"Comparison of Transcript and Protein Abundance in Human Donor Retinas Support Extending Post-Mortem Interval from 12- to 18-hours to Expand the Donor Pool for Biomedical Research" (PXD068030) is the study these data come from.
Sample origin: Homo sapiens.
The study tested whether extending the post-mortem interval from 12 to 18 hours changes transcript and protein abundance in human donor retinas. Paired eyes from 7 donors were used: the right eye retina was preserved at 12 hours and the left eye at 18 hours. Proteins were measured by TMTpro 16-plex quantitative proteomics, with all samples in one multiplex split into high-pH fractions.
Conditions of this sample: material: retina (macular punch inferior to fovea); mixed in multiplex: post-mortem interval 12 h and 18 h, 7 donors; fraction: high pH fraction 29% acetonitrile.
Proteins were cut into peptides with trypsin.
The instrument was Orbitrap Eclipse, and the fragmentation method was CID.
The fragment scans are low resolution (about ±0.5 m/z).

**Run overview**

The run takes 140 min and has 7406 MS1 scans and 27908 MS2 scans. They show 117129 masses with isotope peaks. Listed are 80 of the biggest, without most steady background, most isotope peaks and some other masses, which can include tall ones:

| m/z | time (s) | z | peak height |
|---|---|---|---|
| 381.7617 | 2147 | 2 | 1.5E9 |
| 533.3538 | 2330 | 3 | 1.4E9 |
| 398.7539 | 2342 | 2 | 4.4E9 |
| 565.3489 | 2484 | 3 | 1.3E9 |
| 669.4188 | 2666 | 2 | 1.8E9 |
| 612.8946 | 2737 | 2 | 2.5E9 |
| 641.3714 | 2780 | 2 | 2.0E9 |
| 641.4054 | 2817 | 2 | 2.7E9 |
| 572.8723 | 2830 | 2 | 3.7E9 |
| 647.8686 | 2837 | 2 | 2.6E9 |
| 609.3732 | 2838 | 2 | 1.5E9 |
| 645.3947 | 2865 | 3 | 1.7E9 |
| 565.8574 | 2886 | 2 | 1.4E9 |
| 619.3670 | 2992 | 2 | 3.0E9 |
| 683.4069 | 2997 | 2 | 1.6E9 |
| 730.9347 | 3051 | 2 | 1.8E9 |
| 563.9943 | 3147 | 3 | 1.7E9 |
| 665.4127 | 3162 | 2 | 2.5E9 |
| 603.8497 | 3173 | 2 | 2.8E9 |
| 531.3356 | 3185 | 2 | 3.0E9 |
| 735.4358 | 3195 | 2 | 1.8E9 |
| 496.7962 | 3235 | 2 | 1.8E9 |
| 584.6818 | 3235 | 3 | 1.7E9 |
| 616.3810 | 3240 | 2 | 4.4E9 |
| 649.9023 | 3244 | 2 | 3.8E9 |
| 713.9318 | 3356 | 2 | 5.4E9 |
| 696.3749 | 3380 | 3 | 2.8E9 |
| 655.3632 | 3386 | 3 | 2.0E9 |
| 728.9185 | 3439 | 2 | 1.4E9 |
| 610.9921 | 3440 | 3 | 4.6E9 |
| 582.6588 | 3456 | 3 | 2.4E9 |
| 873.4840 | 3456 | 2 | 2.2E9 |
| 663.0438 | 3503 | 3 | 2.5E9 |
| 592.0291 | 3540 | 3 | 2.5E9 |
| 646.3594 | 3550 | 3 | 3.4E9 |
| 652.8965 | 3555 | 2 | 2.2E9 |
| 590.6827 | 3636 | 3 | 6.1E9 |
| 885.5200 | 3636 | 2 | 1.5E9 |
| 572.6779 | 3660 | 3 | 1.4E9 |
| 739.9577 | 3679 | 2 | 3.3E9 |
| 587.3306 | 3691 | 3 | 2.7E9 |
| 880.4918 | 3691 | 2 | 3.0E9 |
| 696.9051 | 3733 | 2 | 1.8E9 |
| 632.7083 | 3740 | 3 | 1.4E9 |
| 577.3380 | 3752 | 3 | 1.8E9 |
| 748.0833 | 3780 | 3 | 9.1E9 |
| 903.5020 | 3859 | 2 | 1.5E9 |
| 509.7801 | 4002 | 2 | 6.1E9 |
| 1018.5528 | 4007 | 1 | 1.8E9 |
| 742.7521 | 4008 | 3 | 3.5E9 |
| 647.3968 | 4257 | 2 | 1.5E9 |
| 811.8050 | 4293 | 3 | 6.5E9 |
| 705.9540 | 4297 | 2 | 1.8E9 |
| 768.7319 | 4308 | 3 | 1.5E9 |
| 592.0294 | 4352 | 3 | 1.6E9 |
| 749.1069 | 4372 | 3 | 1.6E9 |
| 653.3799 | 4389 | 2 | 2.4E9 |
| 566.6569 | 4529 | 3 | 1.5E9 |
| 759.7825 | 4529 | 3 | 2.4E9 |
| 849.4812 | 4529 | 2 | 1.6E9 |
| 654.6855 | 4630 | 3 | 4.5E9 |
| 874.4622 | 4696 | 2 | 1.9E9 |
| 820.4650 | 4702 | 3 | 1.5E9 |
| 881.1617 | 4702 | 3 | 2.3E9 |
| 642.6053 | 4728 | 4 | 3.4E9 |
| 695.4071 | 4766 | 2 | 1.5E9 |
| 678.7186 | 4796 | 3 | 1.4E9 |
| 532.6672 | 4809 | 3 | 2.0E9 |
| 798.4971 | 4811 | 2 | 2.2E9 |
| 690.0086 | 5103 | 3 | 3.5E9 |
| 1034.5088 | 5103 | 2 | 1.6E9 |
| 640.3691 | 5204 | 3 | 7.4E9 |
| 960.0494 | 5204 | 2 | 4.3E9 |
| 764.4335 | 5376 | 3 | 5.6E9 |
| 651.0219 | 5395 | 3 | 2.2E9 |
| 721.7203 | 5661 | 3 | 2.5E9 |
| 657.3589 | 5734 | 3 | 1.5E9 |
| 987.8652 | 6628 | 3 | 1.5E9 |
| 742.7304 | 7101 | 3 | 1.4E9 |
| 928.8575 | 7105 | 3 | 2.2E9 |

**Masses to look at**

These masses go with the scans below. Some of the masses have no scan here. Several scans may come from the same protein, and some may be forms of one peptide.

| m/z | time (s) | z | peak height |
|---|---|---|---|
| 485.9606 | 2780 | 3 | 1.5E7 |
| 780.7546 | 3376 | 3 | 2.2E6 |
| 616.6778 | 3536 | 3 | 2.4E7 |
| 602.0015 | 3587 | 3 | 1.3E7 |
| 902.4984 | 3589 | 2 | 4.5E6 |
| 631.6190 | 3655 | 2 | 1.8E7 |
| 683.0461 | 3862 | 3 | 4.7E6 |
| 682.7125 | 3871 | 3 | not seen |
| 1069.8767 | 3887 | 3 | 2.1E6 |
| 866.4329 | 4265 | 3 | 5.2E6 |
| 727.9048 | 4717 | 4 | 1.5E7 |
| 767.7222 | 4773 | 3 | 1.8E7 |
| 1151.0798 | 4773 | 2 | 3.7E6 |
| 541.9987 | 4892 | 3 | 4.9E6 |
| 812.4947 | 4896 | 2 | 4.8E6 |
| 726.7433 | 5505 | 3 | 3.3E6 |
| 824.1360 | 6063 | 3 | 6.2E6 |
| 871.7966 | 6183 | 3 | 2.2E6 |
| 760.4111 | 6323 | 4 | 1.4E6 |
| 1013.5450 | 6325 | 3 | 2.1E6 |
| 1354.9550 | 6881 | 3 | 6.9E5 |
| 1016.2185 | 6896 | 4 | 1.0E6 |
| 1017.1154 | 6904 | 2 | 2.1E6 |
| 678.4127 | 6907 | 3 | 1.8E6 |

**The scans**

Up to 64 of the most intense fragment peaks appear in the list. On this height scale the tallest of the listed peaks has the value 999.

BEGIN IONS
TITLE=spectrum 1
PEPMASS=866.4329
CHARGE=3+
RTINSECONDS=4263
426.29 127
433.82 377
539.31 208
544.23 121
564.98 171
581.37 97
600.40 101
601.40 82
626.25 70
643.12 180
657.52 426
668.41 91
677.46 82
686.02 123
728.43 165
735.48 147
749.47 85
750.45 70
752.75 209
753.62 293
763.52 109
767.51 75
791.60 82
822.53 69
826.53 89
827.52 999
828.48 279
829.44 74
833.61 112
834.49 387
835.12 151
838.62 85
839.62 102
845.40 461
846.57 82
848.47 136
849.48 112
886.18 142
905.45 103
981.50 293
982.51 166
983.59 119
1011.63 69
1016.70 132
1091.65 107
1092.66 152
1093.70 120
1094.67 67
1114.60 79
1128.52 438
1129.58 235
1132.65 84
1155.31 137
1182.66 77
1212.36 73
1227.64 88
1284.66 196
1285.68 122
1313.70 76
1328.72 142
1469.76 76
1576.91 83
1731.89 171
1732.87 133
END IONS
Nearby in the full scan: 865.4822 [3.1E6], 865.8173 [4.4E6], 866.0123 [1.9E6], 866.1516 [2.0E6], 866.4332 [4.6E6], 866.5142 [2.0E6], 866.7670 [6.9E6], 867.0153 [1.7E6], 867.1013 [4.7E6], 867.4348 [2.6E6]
Fragment ions: y3 +HNR 426.29, y4 +I 539.31, y5 +E 668.41, y7^2+ +PT 433.82, y8 +D 981.50, y9 +F 1128.52, y9^2+ 564.98, y10 +V 1227.64, y11 +G 1284.66, y11^2+ 643.12, y16^2+ 886.18, b2 +[TMTpro]-YI 581.37, b3 +M[Oxidation] 728.43, b4 +V 827.52, b6 +PS 1011.63, b8 +GN 1182.66, b9 +M 1313.70, b9^2+ 657.52, b10^2+ +G 686.02, b11 +V 1469.76, b11^2+ 735.48, b13 +FD 1731.89, b18^2+ 1155.31, b19^2+ +N 1212.36, y7-H2O 848.47, b4 iso1 828.48, y8 iso1 982.51, y9 iso1 1129.58, y11 iso1 1285.68, b13 iso1 1732.87
Suggested sequence: [TMTpro]-YIM[Oxidation]VPSGNMGVFDPTEIHNR (99%)

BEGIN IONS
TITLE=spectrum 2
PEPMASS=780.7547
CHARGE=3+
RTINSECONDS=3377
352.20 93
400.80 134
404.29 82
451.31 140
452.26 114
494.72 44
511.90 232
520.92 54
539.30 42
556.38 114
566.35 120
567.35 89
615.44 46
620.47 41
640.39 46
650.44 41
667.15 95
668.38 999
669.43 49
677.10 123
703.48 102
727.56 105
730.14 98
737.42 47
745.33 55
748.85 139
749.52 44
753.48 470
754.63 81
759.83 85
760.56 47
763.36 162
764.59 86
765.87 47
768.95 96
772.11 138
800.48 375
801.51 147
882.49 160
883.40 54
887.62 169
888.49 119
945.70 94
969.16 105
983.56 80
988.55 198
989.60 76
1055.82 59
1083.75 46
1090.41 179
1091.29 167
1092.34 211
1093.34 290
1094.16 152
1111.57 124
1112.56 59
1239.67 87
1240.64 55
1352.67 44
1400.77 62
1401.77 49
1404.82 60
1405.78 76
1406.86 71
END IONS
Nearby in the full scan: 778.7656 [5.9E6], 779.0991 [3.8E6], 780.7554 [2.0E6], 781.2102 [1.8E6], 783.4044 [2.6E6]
Fragment ions: y1 +K[TMTpro] 451.31, y2 +D 566.35, y3 +H 703.48, y3^2+ 352.20, y4 +P 800.48, y4^2+ 400.80, y6 +TS 988.55, y6^2+ 494.72, y8^2+ +QI 615.44, y11^2+ +TGA 730.14, y14^2+ +YWE 969.16, b1 +[TMTpro]-V 404.29, b3 +YW 753.48, b4 +E 882.49, b5 +T 983.56, b7 +GA 1111.57, b7^2+ 556.38, b8 +Q 1239.67, b8^2+ 620.47, b9 +I 1352.67, b9^2+ 677.10, b10^2+ +T 727.56, b14^2+ 945.70, a2 539.30, y13^2+ or y5 887.62, b3 iso1 754.63, y4 iso1 801.51, b4 iso1 883.40, y6 iso1 989.60, b7 iso1 1112.56, b8 iso1 1240.64
Suggested sequence: [TMTpro]-VYWETGAQITSPHDK[TMTpro] (99%)

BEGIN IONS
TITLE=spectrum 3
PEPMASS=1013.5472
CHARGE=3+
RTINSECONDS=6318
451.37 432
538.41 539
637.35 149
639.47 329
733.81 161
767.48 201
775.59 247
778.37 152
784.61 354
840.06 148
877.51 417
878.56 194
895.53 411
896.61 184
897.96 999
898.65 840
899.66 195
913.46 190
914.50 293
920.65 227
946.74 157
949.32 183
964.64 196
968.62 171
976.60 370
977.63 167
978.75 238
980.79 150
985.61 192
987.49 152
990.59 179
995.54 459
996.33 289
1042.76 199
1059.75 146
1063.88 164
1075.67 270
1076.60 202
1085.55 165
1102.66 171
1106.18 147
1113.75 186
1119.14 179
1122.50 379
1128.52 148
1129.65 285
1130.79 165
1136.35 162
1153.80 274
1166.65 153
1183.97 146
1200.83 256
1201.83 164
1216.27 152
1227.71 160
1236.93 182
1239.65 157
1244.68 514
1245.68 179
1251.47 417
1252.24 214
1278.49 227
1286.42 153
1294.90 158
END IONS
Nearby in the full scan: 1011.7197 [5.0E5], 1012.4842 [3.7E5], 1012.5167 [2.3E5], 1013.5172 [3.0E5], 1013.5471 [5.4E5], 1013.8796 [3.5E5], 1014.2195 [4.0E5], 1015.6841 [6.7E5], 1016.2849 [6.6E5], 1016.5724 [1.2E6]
Fragment ions: y1 +K[TMTpro] 451.37, y2 +S 538.41, y3 +T 639.47, y4 +Q 767.48, y5 +Q 895.53, y6 +F 1042.76, y7 +S 1129.65, y8 +N[Deamidated] 1244.68, y18^2+ 1166.65, y19^2+ +V 1216.27, b5 778.37, b6 +V 877.51, b7 +V 976.60, b8 +V 1075.67, b12^2+ 784.61, b14^2+ +NL 897.96, b19^2+ 1200.83, b20^2+ +T 1251.47, b21^2+ +S 1294.90, b12-H2O^2+ 775.59, y5 iso1 896.61, b7 iso1 977.63, b8 iso1 1076.60, y7 iso1 1130.79, y8 iso1 1245.68
Suggested sequence: [TMTpro]-DSTVAVVVYDITNLN[Deamidated]SFQQTSK[TMTpro] (95%)

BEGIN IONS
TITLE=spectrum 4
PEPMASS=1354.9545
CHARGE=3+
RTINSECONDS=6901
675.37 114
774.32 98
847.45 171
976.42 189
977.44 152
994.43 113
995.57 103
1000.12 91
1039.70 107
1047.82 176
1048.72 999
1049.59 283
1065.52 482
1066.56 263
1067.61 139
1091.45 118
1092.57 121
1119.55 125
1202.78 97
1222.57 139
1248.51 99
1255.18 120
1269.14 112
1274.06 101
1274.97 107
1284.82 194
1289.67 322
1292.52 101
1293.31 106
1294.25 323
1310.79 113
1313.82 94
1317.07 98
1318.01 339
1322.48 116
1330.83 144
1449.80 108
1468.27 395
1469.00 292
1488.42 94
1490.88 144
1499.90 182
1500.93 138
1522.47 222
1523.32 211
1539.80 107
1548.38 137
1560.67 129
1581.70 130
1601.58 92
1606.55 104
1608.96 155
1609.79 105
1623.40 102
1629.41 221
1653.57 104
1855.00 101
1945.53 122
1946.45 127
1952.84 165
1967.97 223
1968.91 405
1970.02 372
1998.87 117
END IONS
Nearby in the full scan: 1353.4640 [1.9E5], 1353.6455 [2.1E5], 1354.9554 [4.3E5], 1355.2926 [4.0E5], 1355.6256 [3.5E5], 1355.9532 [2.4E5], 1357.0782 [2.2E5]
Fragment ions: y5 675.37, y6 +V 774.32, y8 +AM 976.42, y9 +D 1091.45, y10 +M 1222.57, y17^2+ 1047.82, y22^2+ 1322.48, y26^2+ 1499.90, y28^2+ +FA 1608.96, b5 847.45, b6 +F 994.43, b7 +A 1065.52, b16 1968.91, b7 iso1 1066.56, b16 iso1 1970.02
Suggested sequence: [TMTpro]-GPC[Carbamidomethyl]LDFAPLSGSFEAN[Deamidated]PPFC[Carbamidomethyl]EELMDAMVSHFER (35%); or anything else (65%)

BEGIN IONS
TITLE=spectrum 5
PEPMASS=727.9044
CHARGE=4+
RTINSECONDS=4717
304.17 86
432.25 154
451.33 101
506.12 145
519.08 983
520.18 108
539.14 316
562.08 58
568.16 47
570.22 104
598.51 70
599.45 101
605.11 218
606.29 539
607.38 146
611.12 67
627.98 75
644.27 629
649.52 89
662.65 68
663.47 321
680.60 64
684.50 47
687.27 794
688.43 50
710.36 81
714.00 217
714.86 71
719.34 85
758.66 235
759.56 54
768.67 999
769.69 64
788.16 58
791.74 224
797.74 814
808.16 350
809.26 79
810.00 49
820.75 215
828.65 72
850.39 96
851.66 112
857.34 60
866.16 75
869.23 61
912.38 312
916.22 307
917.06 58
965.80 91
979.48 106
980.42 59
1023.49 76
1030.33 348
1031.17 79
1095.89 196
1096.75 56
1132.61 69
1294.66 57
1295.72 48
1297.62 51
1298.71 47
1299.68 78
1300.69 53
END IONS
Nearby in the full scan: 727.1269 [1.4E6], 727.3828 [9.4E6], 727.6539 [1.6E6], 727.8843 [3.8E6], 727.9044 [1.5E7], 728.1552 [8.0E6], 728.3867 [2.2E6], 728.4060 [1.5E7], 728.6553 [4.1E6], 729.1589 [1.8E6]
Fragment ions: y2 +ER 304.17, y3 +Q 432.25, y5 +SS 606.29, y6 +L 719.34, y7 +M 850.39, y8 +E 979.48, y11 +SEV 1294.66, b7^2+ 680.60, b9^2+ +GV 758.66, b10^2+ +V 808.16, b11^2+ +S 851.66, b12^2+ +E 916.22, b13^2+ +V 965.80, b14^2+ +E 1030.33, b15^2+ +M 1095.89, y4 or b4^2+ 519.08, y5 iso1 607.38, y8 iso1 980.42, y11 iso1 1295.72
Suggested sequence: [TMTpro]-VLSK[TMTpro]PPEGVVSEVEMLSSQER (99%)

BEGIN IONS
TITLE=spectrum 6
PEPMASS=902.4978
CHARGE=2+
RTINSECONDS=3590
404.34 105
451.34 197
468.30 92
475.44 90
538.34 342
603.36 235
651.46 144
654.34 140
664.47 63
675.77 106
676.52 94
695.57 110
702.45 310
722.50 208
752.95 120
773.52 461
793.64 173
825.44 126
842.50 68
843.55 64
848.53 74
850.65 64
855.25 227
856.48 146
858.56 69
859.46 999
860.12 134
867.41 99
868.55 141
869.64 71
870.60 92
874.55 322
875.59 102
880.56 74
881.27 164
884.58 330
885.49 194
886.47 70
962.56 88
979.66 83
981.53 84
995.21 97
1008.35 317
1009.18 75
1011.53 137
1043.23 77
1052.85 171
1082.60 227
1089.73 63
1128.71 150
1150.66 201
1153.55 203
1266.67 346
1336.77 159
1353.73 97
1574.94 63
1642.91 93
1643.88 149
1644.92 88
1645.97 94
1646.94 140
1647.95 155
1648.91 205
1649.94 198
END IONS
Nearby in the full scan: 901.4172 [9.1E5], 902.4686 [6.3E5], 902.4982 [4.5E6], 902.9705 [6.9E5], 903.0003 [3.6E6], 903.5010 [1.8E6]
Fragment ions: y1 +K[TMTpro] 451.34, y2 +S 538.34, y3 +I 651.46, y4 +A 722.50, y5 +A 793.64, y6 +W 979.66, y8 +GN 1150.66, y10 +GE 1336.77, b1 +[TMTpro]-Y 468.30, b3 +GE 654.34, b5 +GN 825.44, b6 +W 1011.53, b7 +A 1082.60, b8 +A 1153.55, b9 +I 1266.67, b10 +S 1353.73, y6-NH3 962.56
Suggested sequence: [TMTpro]-YGEGNWAAISK[TMTpro] (99%)

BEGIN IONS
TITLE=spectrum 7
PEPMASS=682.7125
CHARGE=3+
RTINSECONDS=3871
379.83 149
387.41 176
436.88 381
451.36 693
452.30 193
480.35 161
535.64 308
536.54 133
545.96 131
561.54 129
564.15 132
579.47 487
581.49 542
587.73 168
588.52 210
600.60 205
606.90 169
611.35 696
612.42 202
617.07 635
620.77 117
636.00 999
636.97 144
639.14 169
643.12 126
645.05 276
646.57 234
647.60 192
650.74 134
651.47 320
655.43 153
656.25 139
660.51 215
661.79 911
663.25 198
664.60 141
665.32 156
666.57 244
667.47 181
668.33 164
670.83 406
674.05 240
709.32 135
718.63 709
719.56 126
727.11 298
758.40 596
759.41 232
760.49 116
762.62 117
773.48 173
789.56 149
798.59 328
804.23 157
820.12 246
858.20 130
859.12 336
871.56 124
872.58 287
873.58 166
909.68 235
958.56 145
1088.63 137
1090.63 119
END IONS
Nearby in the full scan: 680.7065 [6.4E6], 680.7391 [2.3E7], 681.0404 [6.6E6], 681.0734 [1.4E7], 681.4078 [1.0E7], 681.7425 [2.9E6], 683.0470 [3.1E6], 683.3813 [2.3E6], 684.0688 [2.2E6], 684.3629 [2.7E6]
Fragment ions: y1 +K[TMTpro] 451.36, y2 +C[Carbamidomethyl] 611.35, y3 +M[Oxidation] 758.40, y3^2+ 379.83, y4 +L 871.56, y5 +S 958.56, y7^2+ +SE 587.73, b4 660.51, b5 +L 773.48, b6 +V 872.58, b6^2+ 436.88, b7^2+ +S 480.35, b8 +E 1088.63, b9^2+ +S 588.52, b10^2+ +L 645.05, b11^2+ +M[Oxidation] 718.63, b12^2+ +C[Carbamidomethyl] 798.59, b10-H2O^2+ 636.00, b12-H2O^2+ 789.56, y1 iso1 452.30, y2 iso1 612.42, y3 iso1 759.41, b6 iso1 873.58
Suggested sequence: [TMTpro]-AANVLVSESLM[Oxidation]C[Carbamidomethyl]K[TMTpro] (99%)

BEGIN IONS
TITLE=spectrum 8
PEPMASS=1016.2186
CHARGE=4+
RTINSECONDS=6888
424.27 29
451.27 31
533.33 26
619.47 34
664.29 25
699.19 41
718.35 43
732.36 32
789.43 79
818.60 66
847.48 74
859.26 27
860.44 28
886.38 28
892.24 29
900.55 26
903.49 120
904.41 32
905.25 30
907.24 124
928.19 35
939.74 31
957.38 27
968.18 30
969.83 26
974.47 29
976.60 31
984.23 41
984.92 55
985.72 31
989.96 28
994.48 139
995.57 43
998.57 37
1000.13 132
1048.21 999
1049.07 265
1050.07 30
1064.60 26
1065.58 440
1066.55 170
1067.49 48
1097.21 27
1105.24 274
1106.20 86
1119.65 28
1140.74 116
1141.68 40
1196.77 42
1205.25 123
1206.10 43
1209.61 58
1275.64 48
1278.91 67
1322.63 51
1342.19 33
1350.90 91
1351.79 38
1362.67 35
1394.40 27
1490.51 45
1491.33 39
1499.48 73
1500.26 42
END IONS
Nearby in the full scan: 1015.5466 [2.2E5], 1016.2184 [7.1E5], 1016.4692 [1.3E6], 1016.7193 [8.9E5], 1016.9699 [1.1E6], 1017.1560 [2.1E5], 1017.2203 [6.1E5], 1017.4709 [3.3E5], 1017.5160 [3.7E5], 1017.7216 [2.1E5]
Fragment ions: y3 +FER 451.27, y17^2+ 1048.21, y18^2+ +N 1105.24, y19^2+ +A 1140.74, y20^2+ +E 1205.25, y23^2+ +GSF 1350.90, y24^2+ +S 1394.40, b3 +[TMTpro]-GPC[Carbamidomethyl] 619.47, b4 +L 732.36, b5 +D 847.48, b6 +F 994.48, b7 +A 1065.58, b9 +PL 1275.64, b10 +S 1362.67, b6 iso1 995.57, b7 iso1 1066.55
Suggested sequence: [TMTpro]-GPC[Carbamidomethyl]LDFAPLSGSFEANPPFC[Carbamidomethyl]EELMDAMVSHFER (90%)

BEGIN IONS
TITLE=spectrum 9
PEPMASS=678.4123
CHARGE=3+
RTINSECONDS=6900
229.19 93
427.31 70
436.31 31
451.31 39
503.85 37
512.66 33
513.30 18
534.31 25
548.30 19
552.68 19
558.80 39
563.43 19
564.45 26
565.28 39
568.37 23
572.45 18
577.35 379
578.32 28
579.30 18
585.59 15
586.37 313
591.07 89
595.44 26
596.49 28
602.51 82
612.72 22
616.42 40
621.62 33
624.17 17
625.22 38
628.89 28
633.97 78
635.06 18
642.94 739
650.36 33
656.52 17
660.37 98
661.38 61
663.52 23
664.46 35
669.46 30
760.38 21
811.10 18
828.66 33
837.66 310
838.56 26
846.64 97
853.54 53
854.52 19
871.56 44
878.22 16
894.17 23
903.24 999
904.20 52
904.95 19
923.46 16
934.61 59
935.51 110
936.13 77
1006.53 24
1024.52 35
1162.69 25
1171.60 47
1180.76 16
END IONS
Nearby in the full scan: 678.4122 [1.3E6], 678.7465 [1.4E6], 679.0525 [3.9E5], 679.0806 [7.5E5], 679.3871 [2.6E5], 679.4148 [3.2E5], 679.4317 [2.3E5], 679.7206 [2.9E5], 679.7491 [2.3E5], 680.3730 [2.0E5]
Fragment ions: y2 +PL 229.19, y11 1162.69, b3 +[TMTpro]-TPL 616.42, b6 +PSA 871.56, b8^2+ +PV 534.31, b9 +L 1180.76, b9^2+ 591.07, b14^2+ 846.64, b15^2+ +I 903.24, b14-H2O^2+ 837.66
Suggested sequence: [TMTpro]-TPLPSAPVLPELTAIPL (90%)

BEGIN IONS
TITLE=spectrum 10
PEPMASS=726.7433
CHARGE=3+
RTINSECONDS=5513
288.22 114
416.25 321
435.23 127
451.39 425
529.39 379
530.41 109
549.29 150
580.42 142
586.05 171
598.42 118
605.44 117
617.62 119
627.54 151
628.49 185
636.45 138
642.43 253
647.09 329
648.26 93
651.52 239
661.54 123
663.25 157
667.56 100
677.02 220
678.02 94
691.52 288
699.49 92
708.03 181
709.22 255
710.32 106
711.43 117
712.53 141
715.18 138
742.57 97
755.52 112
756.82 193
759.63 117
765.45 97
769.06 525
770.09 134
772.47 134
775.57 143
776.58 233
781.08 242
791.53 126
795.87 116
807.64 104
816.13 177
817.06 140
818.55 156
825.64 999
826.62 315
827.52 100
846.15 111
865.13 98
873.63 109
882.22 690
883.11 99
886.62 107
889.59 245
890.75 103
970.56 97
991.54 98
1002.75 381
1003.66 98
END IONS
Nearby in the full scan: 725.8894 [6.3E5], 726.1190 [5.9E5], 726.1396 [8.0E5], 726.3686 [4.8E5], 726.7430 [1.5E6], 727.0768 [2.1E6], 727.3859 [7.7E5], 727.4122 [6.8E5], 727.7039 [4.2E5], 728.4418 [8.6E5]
Fragment ions: y2 +LR 288.22, y3 +Q 416.25, y4 +L 529.39, y5 +L 642.43, y6 +L 755.52, y7 +M 886.62, b5 889.59, b9^2+ 647.09, b10^2+ +M 712.53, b11^2+ +L 769.06, b12^2+ +L 825.64, b13^2+ +L 882.22, b15^2+ +QL 1002.75, y4 iso1 530.41, b5 iso1 890.75
Suggested sequence: [TMTpro]-TLQELSSNDMLLLQLR (99%)

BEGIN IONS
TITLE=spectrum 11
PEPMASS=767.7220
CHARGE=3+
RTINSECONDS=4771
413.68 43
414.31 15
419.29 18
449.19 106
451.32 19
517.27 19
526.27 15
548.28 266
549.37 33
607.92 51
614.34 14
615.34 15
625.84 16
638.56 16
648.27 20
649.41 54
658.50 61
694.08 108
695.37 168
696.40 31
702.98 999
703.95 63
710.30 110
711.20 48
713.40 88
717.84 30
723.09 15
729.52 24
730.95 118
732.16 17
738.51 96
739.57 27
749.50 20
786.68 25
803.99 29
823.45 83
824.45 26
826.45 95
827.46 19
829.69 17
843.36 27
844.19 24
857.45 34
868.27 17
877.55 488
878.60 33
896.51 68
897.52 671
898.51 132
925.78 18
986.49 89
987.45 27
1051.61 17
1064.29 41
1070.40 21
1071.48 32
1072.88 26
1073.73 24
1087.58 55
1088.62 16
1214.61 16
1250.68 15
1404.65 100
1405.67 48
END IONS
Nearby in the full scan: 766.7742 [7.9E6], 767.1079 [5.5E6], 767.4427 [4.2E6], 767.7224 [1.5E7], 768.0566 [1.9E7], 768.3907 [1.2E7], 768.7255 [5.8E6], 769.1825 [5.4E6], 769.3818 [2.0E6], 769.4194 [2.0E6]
Fragment ions: y4 548.28, y5 +F 695.37, y6 +Q 823.45, y7 +Y 986.49, y8 +T 1087.58, y9 +Y 1250.68, y11 +PG 1404.65, y11^2+ 702.98, y12^2+ +A 738.51, b4 713.40, b5 +L 826.45, b6 +A 897.52, b6^2+ 449.19, b8 +PG 1051.61, b9 +Y 1214.61, b9^2+ 607.92, b10^2+ +T 658.50, b12^2+ +YQ 803.99, b13^2+ +F 877.55, y11-H2O^2+ 694.08, y12-H2O^2+ 729.52, b10-H2O^2+ 649.41, b11-H2O^2+ 730.95, y4 iso1 549.37, y5 iso1 696.40, y6 iso1 824.45, b5 iso1 827.46, b6 iso1 898.51, y7 iso1 987.45, y8 iso1 1088.62, y11 iso1 1405.67
Suggested sequence: [TMTpro]-SYTGLAPGYTYQFPEFR (99%)

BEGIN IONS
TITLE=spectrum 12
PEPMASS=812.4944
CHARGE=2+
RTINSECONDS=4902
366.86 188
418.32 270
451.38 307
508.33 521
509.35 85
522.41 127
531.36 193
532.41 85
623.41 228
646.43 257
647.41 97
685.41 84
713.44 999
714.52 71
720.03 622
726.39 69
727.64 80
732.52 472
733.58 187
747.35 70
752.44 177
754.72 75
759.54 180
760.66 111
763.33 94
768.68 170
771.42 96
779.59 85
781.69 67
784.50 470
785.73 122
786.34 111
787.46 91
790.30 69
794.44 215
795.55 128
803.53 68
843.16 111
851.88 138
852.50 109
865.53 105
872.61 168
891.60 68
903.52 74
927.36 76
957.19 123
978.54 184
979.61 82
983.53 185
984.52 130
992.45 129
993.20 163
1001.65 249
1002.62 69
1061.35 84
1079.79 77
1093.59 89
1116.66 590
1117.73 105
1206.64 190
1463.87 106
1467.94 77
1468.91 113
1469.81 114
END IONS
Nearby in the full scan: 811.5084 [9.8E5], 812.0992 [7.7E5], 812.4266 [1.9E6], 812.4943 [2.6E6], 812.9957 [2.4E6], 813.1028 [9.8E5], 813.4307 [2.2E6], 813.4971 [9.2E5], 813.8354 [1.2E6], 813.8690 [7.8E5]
Fragment ions: y1 +K[TMTpro] 451.38, y2 +G 508.33, y3 +N[Deamidated] 623.41, y4 +E 752.44, y5 +L 865.53, y6 +L 978.54, y7 +D 1093.59, y8 +I 1206.64, b1 +[TMTpro]-I 418.32, b2 +I 531.36, b3 +D 646.43, b4 +L 759.54, b5 +L 872.61, b6 +E 1001.65, b7 +N[Deamidated] 1116.66, b6-H2O 983.53, p-H2O^2+ 803.53, y2 iso1 509.35, b2 iso1 532.41, b3 iso1 647.41, b4 iso1 760.66, y6 iso1 979.61, b6-H2O iso1 984.52, b6 iso1 1002.62, b7 iso1 1117.73
Suggested sequence: [TMTpro]-IIDLLEN[Deamidated]GK[TMTpro] (99%)

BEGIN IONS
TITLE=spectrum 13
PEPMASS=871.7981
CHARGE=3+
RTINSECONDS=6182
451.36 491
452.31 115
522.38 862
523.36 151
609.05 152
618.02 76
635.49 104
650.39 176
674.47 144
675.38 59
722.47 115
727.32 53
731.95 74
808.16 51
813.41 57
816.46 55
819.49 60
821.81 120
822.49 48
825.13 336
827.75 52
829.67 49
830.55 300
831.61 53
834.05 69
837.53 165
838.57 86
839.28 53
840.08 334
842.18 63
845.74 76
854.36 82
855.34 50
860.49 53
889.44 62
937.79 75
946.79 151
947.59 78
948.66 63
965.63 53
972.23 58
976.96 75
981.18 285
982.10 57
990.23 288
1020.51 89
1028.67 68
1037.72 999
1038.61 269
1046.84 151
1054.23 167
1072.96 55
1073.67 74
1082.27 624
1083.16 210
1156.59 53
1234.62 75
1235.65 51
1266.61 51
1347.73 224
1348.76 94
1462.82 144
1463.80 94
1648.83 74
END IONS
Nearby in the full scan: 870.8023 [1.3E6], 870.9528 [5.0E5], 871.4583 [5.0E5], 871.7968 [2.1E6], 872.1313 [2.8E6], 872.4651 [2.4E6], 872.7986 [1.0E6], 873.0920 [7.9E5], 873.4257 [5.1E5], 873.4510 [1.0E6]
Fragment ions: y1 +K[TMTpro] 451.36, y2 +A 522.38, y3 +L 635.49, y4 +S 722.47, y5 +D 837.53, y6 +Q 965.63, y8 +DW 1266.61, b3 +[TMTpro]-DET 650.39, b5 +PL 860.49, b6 +C[Carbamidomethyl] 1020.51, b8 +TL 1234.62, b8^2+ 618.02, b9 +L 1347.73, b9^2+ 674.47, b10 +D 1462.82, b10^2+ 731.95, b11 +W 1648.83, b11^2+ 825.13, b13^2+ +QD 946.79, b14^2+ +S 990.23, b15^2+ +L 1046.84, b16^2+ +A 1082.27, y5-H2O 819.49, b8-H2O^2+ 609.05, b14-H2O^2+ 981.18, b15-H2O^2+ 1037.72, y1 iso1 452.31, y2 iso1 523.36, y5 iso1 838.57, b8 iso1 1235.65, b9 iso1 1348.76, b10 iso1 1463.80
Suggested sequence: [TMTpro]-DETPLC[Carbamidomethyl]TLLDWQDSLAK[TMTpro] (99%)

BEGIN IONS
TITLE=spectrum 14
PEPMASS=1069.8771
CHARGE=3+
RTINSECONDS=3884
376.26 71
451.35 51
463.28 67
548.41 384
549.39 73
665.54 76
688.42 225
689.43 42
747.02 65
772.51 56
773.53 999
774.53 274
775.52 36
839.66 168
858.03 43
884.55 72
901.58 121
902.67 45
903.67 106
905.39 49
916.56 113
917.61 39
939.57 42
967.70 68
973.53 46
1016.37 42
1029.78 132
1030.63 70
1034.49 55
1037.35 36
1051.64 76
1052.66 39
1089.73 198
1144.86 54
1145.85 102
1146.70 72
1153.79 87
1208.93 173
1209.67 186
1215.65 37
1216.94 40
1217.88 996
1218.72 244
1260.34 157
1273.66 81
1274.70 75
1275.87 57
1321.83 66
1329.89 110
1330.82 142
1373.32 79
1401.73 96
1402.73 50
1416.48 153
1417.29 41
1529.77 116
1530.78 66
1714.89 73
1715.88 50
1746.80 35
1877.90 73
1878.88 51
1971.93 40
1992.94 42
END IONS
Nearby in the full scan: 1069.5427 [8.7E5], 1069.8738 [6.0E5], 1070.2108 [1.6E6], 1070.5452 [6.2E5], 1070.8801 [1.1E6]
Fragment ions: y1 +K[TMTpro] 451.35, y2 +P 548.41, y4 +PQ 773.53, y5 +Q 901.58, y6 +Q 1029.78, y7 +W 1215.65, y8 +N 1329.89, y8^2+ 665.54, y9^2+ +Y 747.02, y12^2+ +GGA 839.66, y13^2+ +Q 903.67, y14^2+ +Q 967.70, y18^2+ 1145.85, y20^2+ +PM 1260.34, y23^2+ +SPQ 1416.48, b1 +[TMTpro]-A 376.26, b2 +S 463.28, b4 +PQ 688.42, b6 +PM 916.56, b7 +G 973.53, b10 +GGW 1273.66, b11 +Q 1401.73, b12 +Q 1529.77, b15 +GGA 1714.89, b15^2+ 858.03, b16 +Y 1877.90, b16^2+ 939.57, b18^2+ +NW 1089.73, b19^2+ +Q 1153.79, b20^2+ +Q 1217.88, y5-NH3 884.55, b20-H2O^2+ 1208.93, y2 iso1 549.39, b4 iso1 689.43, y4 iso1 774.53, y5 iso1 902.67, b6 iso1 917.61, b10 iso1 1274.70, b11 iso1 1402.73, b12 iso1 1530.78, b15 iso1 1715.88, b16 iso1 1878.88
Suggested sequence: [TMTpro]-ASPQPMGGGWQQGGAYNWQQPQPK[TMTpro] isolated at M+1 (90%)

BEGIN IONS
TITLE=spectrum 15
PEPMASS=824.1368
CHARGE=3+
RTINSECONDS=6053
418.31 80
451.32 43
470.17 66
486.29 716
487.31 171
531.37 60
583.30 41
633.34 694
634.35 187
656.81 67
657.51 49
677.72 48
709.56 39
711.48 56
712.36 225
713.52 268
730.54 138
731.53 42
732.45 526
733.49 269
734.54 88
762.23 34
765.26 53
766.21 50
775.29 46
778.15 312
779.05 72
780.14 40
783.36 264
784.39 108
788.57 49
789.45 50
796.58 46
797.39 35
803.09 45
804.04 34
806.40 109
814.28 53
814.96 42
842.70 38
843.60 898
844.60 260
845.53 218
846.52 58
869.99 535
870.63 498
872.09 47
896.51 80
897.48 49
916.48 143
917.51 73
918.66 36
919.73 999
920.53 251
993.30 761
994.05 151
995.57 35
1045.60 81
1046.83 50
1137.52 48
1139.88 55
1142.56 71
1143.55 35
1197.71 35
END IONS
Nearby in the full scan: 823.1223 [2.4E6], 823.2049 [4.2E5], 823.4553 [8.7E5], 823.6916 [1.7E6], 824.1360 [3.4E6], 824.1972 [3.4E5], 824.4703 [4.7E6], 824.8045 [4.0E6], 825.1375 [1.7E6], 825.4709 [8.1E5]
Fragment ions: y4 486.29, y5 +M[Oxidation] 633.34, y6 +V 732.45, y7 +L 845.53, y8 +A 916.48, y9 +E 1045.60, b1 +[TMTpro]-I 418.31, b4 +AQL 730.54, b5 +L 843.60, b8 +PQE 1197.71, b11^2+ +DLE 778.15, b13^2+ +AL 869.99, b14^2+ +V 919.73, b15^2+ +M[Oxidation] 993.30, b4-NH3 or b10^2+ 713.52, y4 iso1 487.31, y5 iso1 634.35, b4 iso1 731.53, y6 iso1 733.49, b5 iso1 844.60, y7 iso1 846.52, y8 iso1 917.51
Suggested sequence: [TMTpro]-IAQLLPQEDLEALVM[Oxidation]PTLR (99%)

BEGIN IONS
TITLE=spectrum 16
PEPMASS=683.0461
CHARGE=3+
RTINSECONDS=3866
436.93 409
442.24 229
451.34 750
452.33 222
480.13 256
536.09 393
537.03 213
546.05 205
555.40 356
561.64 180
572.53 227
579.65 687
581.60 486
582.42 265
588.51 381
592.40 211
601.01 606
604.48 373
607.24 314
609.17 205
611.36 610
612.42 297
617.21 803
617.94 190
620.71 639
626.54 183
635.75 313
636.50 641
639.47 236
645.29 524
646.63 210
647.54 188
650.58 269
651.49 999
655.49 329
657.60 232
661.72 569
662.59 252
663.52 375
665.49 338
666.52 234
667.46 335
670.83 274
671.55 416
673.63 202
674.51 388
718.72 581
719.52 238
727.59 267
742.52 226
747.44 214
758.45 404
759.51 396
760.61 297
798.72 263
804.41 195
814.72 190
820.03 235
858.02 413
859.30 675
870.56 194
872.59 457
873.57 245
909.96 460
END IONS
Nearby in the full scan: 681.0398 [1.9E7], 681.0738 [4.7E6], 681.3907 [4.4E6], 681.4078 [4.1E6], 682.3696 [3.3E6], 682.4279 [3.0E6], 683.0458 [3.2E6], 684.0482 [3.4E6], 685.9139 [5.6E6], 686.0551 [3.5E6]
Fragment ions: y1 +K[TMTpro] 451.34, y2 +C[Carbamidomethyl] 611.36, y3 +M[Oxidation] 758.45, b6 872.59, b6^2+ 436.93, b10^2+ 645.29, b11^2+ +M[Oxidation] 718.72, b12^2+ +C[Carbamidomethyl] 798.72, y1 iso1 452.33, y2 iso1 612.42, b6 iso1 873.57
Suggested sequence: [TMTpro]-AANVLVSESLM[Oxidation]C[Carbamidomethyl]K[TMTpro] isolated at M+1 (55%); or anything else (45%)

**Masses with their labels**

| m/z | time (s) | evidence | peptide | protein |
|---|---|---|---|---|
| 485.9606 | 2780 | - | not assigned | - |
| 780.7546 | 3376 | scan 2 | [TMTpro]-VYWETGAQITSPHDK[TMTpro] | PGM2L1 |
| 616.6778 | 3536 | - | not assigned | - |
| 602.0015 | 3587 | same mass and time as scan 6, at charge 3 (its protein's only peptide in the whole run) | [TMTpro]-YGEGNWAAISK[TMTpro] | TERF2 (rests on one peptide) |
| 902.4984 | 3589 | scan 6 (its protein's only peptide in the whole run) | [TMTpro]-YGEGNWAAISK[TMTpro] | TERF2 (rests on one peptide) |
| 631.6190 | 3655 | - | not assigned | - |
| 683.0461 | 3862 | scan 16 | [TMTpro]-AANVLVSESLM[Oxidation]C[Carbamidomethyl]K[TMTpro] isolated at M+1 (uncertain) | LYN, if the peptide is right |
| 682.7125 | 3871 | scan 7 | [TMTpro]-AANVLVSESLM[Oxidation]C[Carbamidomethyl]K[TMTpro] | LYN |
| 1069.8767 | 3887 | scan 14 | [TMTpro]-ASPQPMGGGWQQGGAYNWQQPQPK[TMTpro] isolated at M+1 | - |
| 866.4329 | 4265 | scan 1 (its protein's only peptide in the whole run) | [TMTpro]-YIM[Oxidation]VPSGNMGVFDPTEIHNR | CNIH4 (rests on one peptide) |
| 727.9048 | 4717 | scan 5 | [TMTpro]-VLSK[TMTpro]PPEGVVSEVEMLSSQER | AKAP12 |
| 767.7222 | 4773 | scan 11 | [TMTpro]-SYTGLAPGYTYQFPEFR | MSI1 |
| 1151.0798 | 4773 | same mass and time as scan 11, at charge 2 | [TMTpro]-SYTGLAPGYTYQFPEFR | MSI1 |
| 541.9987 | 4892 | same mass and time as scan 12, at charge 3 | [TMTpro]-IIDLLEN[Deamidated]GK[TMTpro] | PGM2L1 |
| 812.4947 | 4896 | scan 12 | [TMTpro]-IIDLLEN[Deamidated]GK[TMTpro] | PGM2L1 |
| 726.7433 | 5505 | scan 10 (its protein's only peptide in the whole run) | [TMTpro]-TLQELSSNDMLLLQLR | ARL14EP (rests on one peptide) |
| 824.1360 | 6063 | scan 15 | [TMTpro]-IAQLLPQEDLEALVM[Oxidation]PTLR | PPP2R1A |
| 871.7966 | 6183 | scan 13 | [TMTpro]-DETPLC[Carbamidomethyl]TLLDWQDSLAK[TMTpro] | ARID1A |
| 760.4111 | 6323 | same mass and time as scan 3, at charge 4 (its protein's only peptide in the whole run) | [TMTpro]-DSTVAVVVYDITNLN[Deamidated]SFQQTSK[TMTpro] | RAB6B (rests on one peptide) |
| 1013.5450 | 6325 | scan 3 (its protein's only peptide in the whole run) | [TMTpro]-DSTVAVVVYDITNLN[Deamidated]SFQQTSK[TMTpro] | RAB6B (rests on one peptide) |
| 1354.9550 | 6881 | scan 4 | [TMTpro]-GPC[Carbamidomethyl]LDFAPLSGSFEAN[Deamidated]PPFC[Carbamidomethyl]EELMDAMVSHFER (only a guess) | PCIF1, if the peptide is right |
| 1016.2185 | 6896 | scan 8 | [TMTpro]-GPC[Carbamidomethyl]LDFAPLSGSFEANPPFC[Carbamidomethyl]EELMDAMVSHFER | PCIF1 |
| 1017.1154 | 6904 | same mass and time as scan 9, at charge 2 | [TMTpro]-TPLPSAPVLPELTAIPL | MSI1 |
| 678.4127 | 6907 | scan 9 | [TMTpro]-TPLPSAPVLPELTAIPL | MSI1 |

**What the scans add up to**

- Scans 2 and 12: 2 peptides of Glucose 1,6-bisphosphate synthase (PGM2L1, Q6PCE3). These scans cover residues 186-200 and 419-427 of its 622 residues.
- Scans 9 and 11: 2 peptides of RNA-binding protein Musashi homolog 1 (MSI1, O43347). These scans cover residues 231-247 and 251-267 of its 362 residues.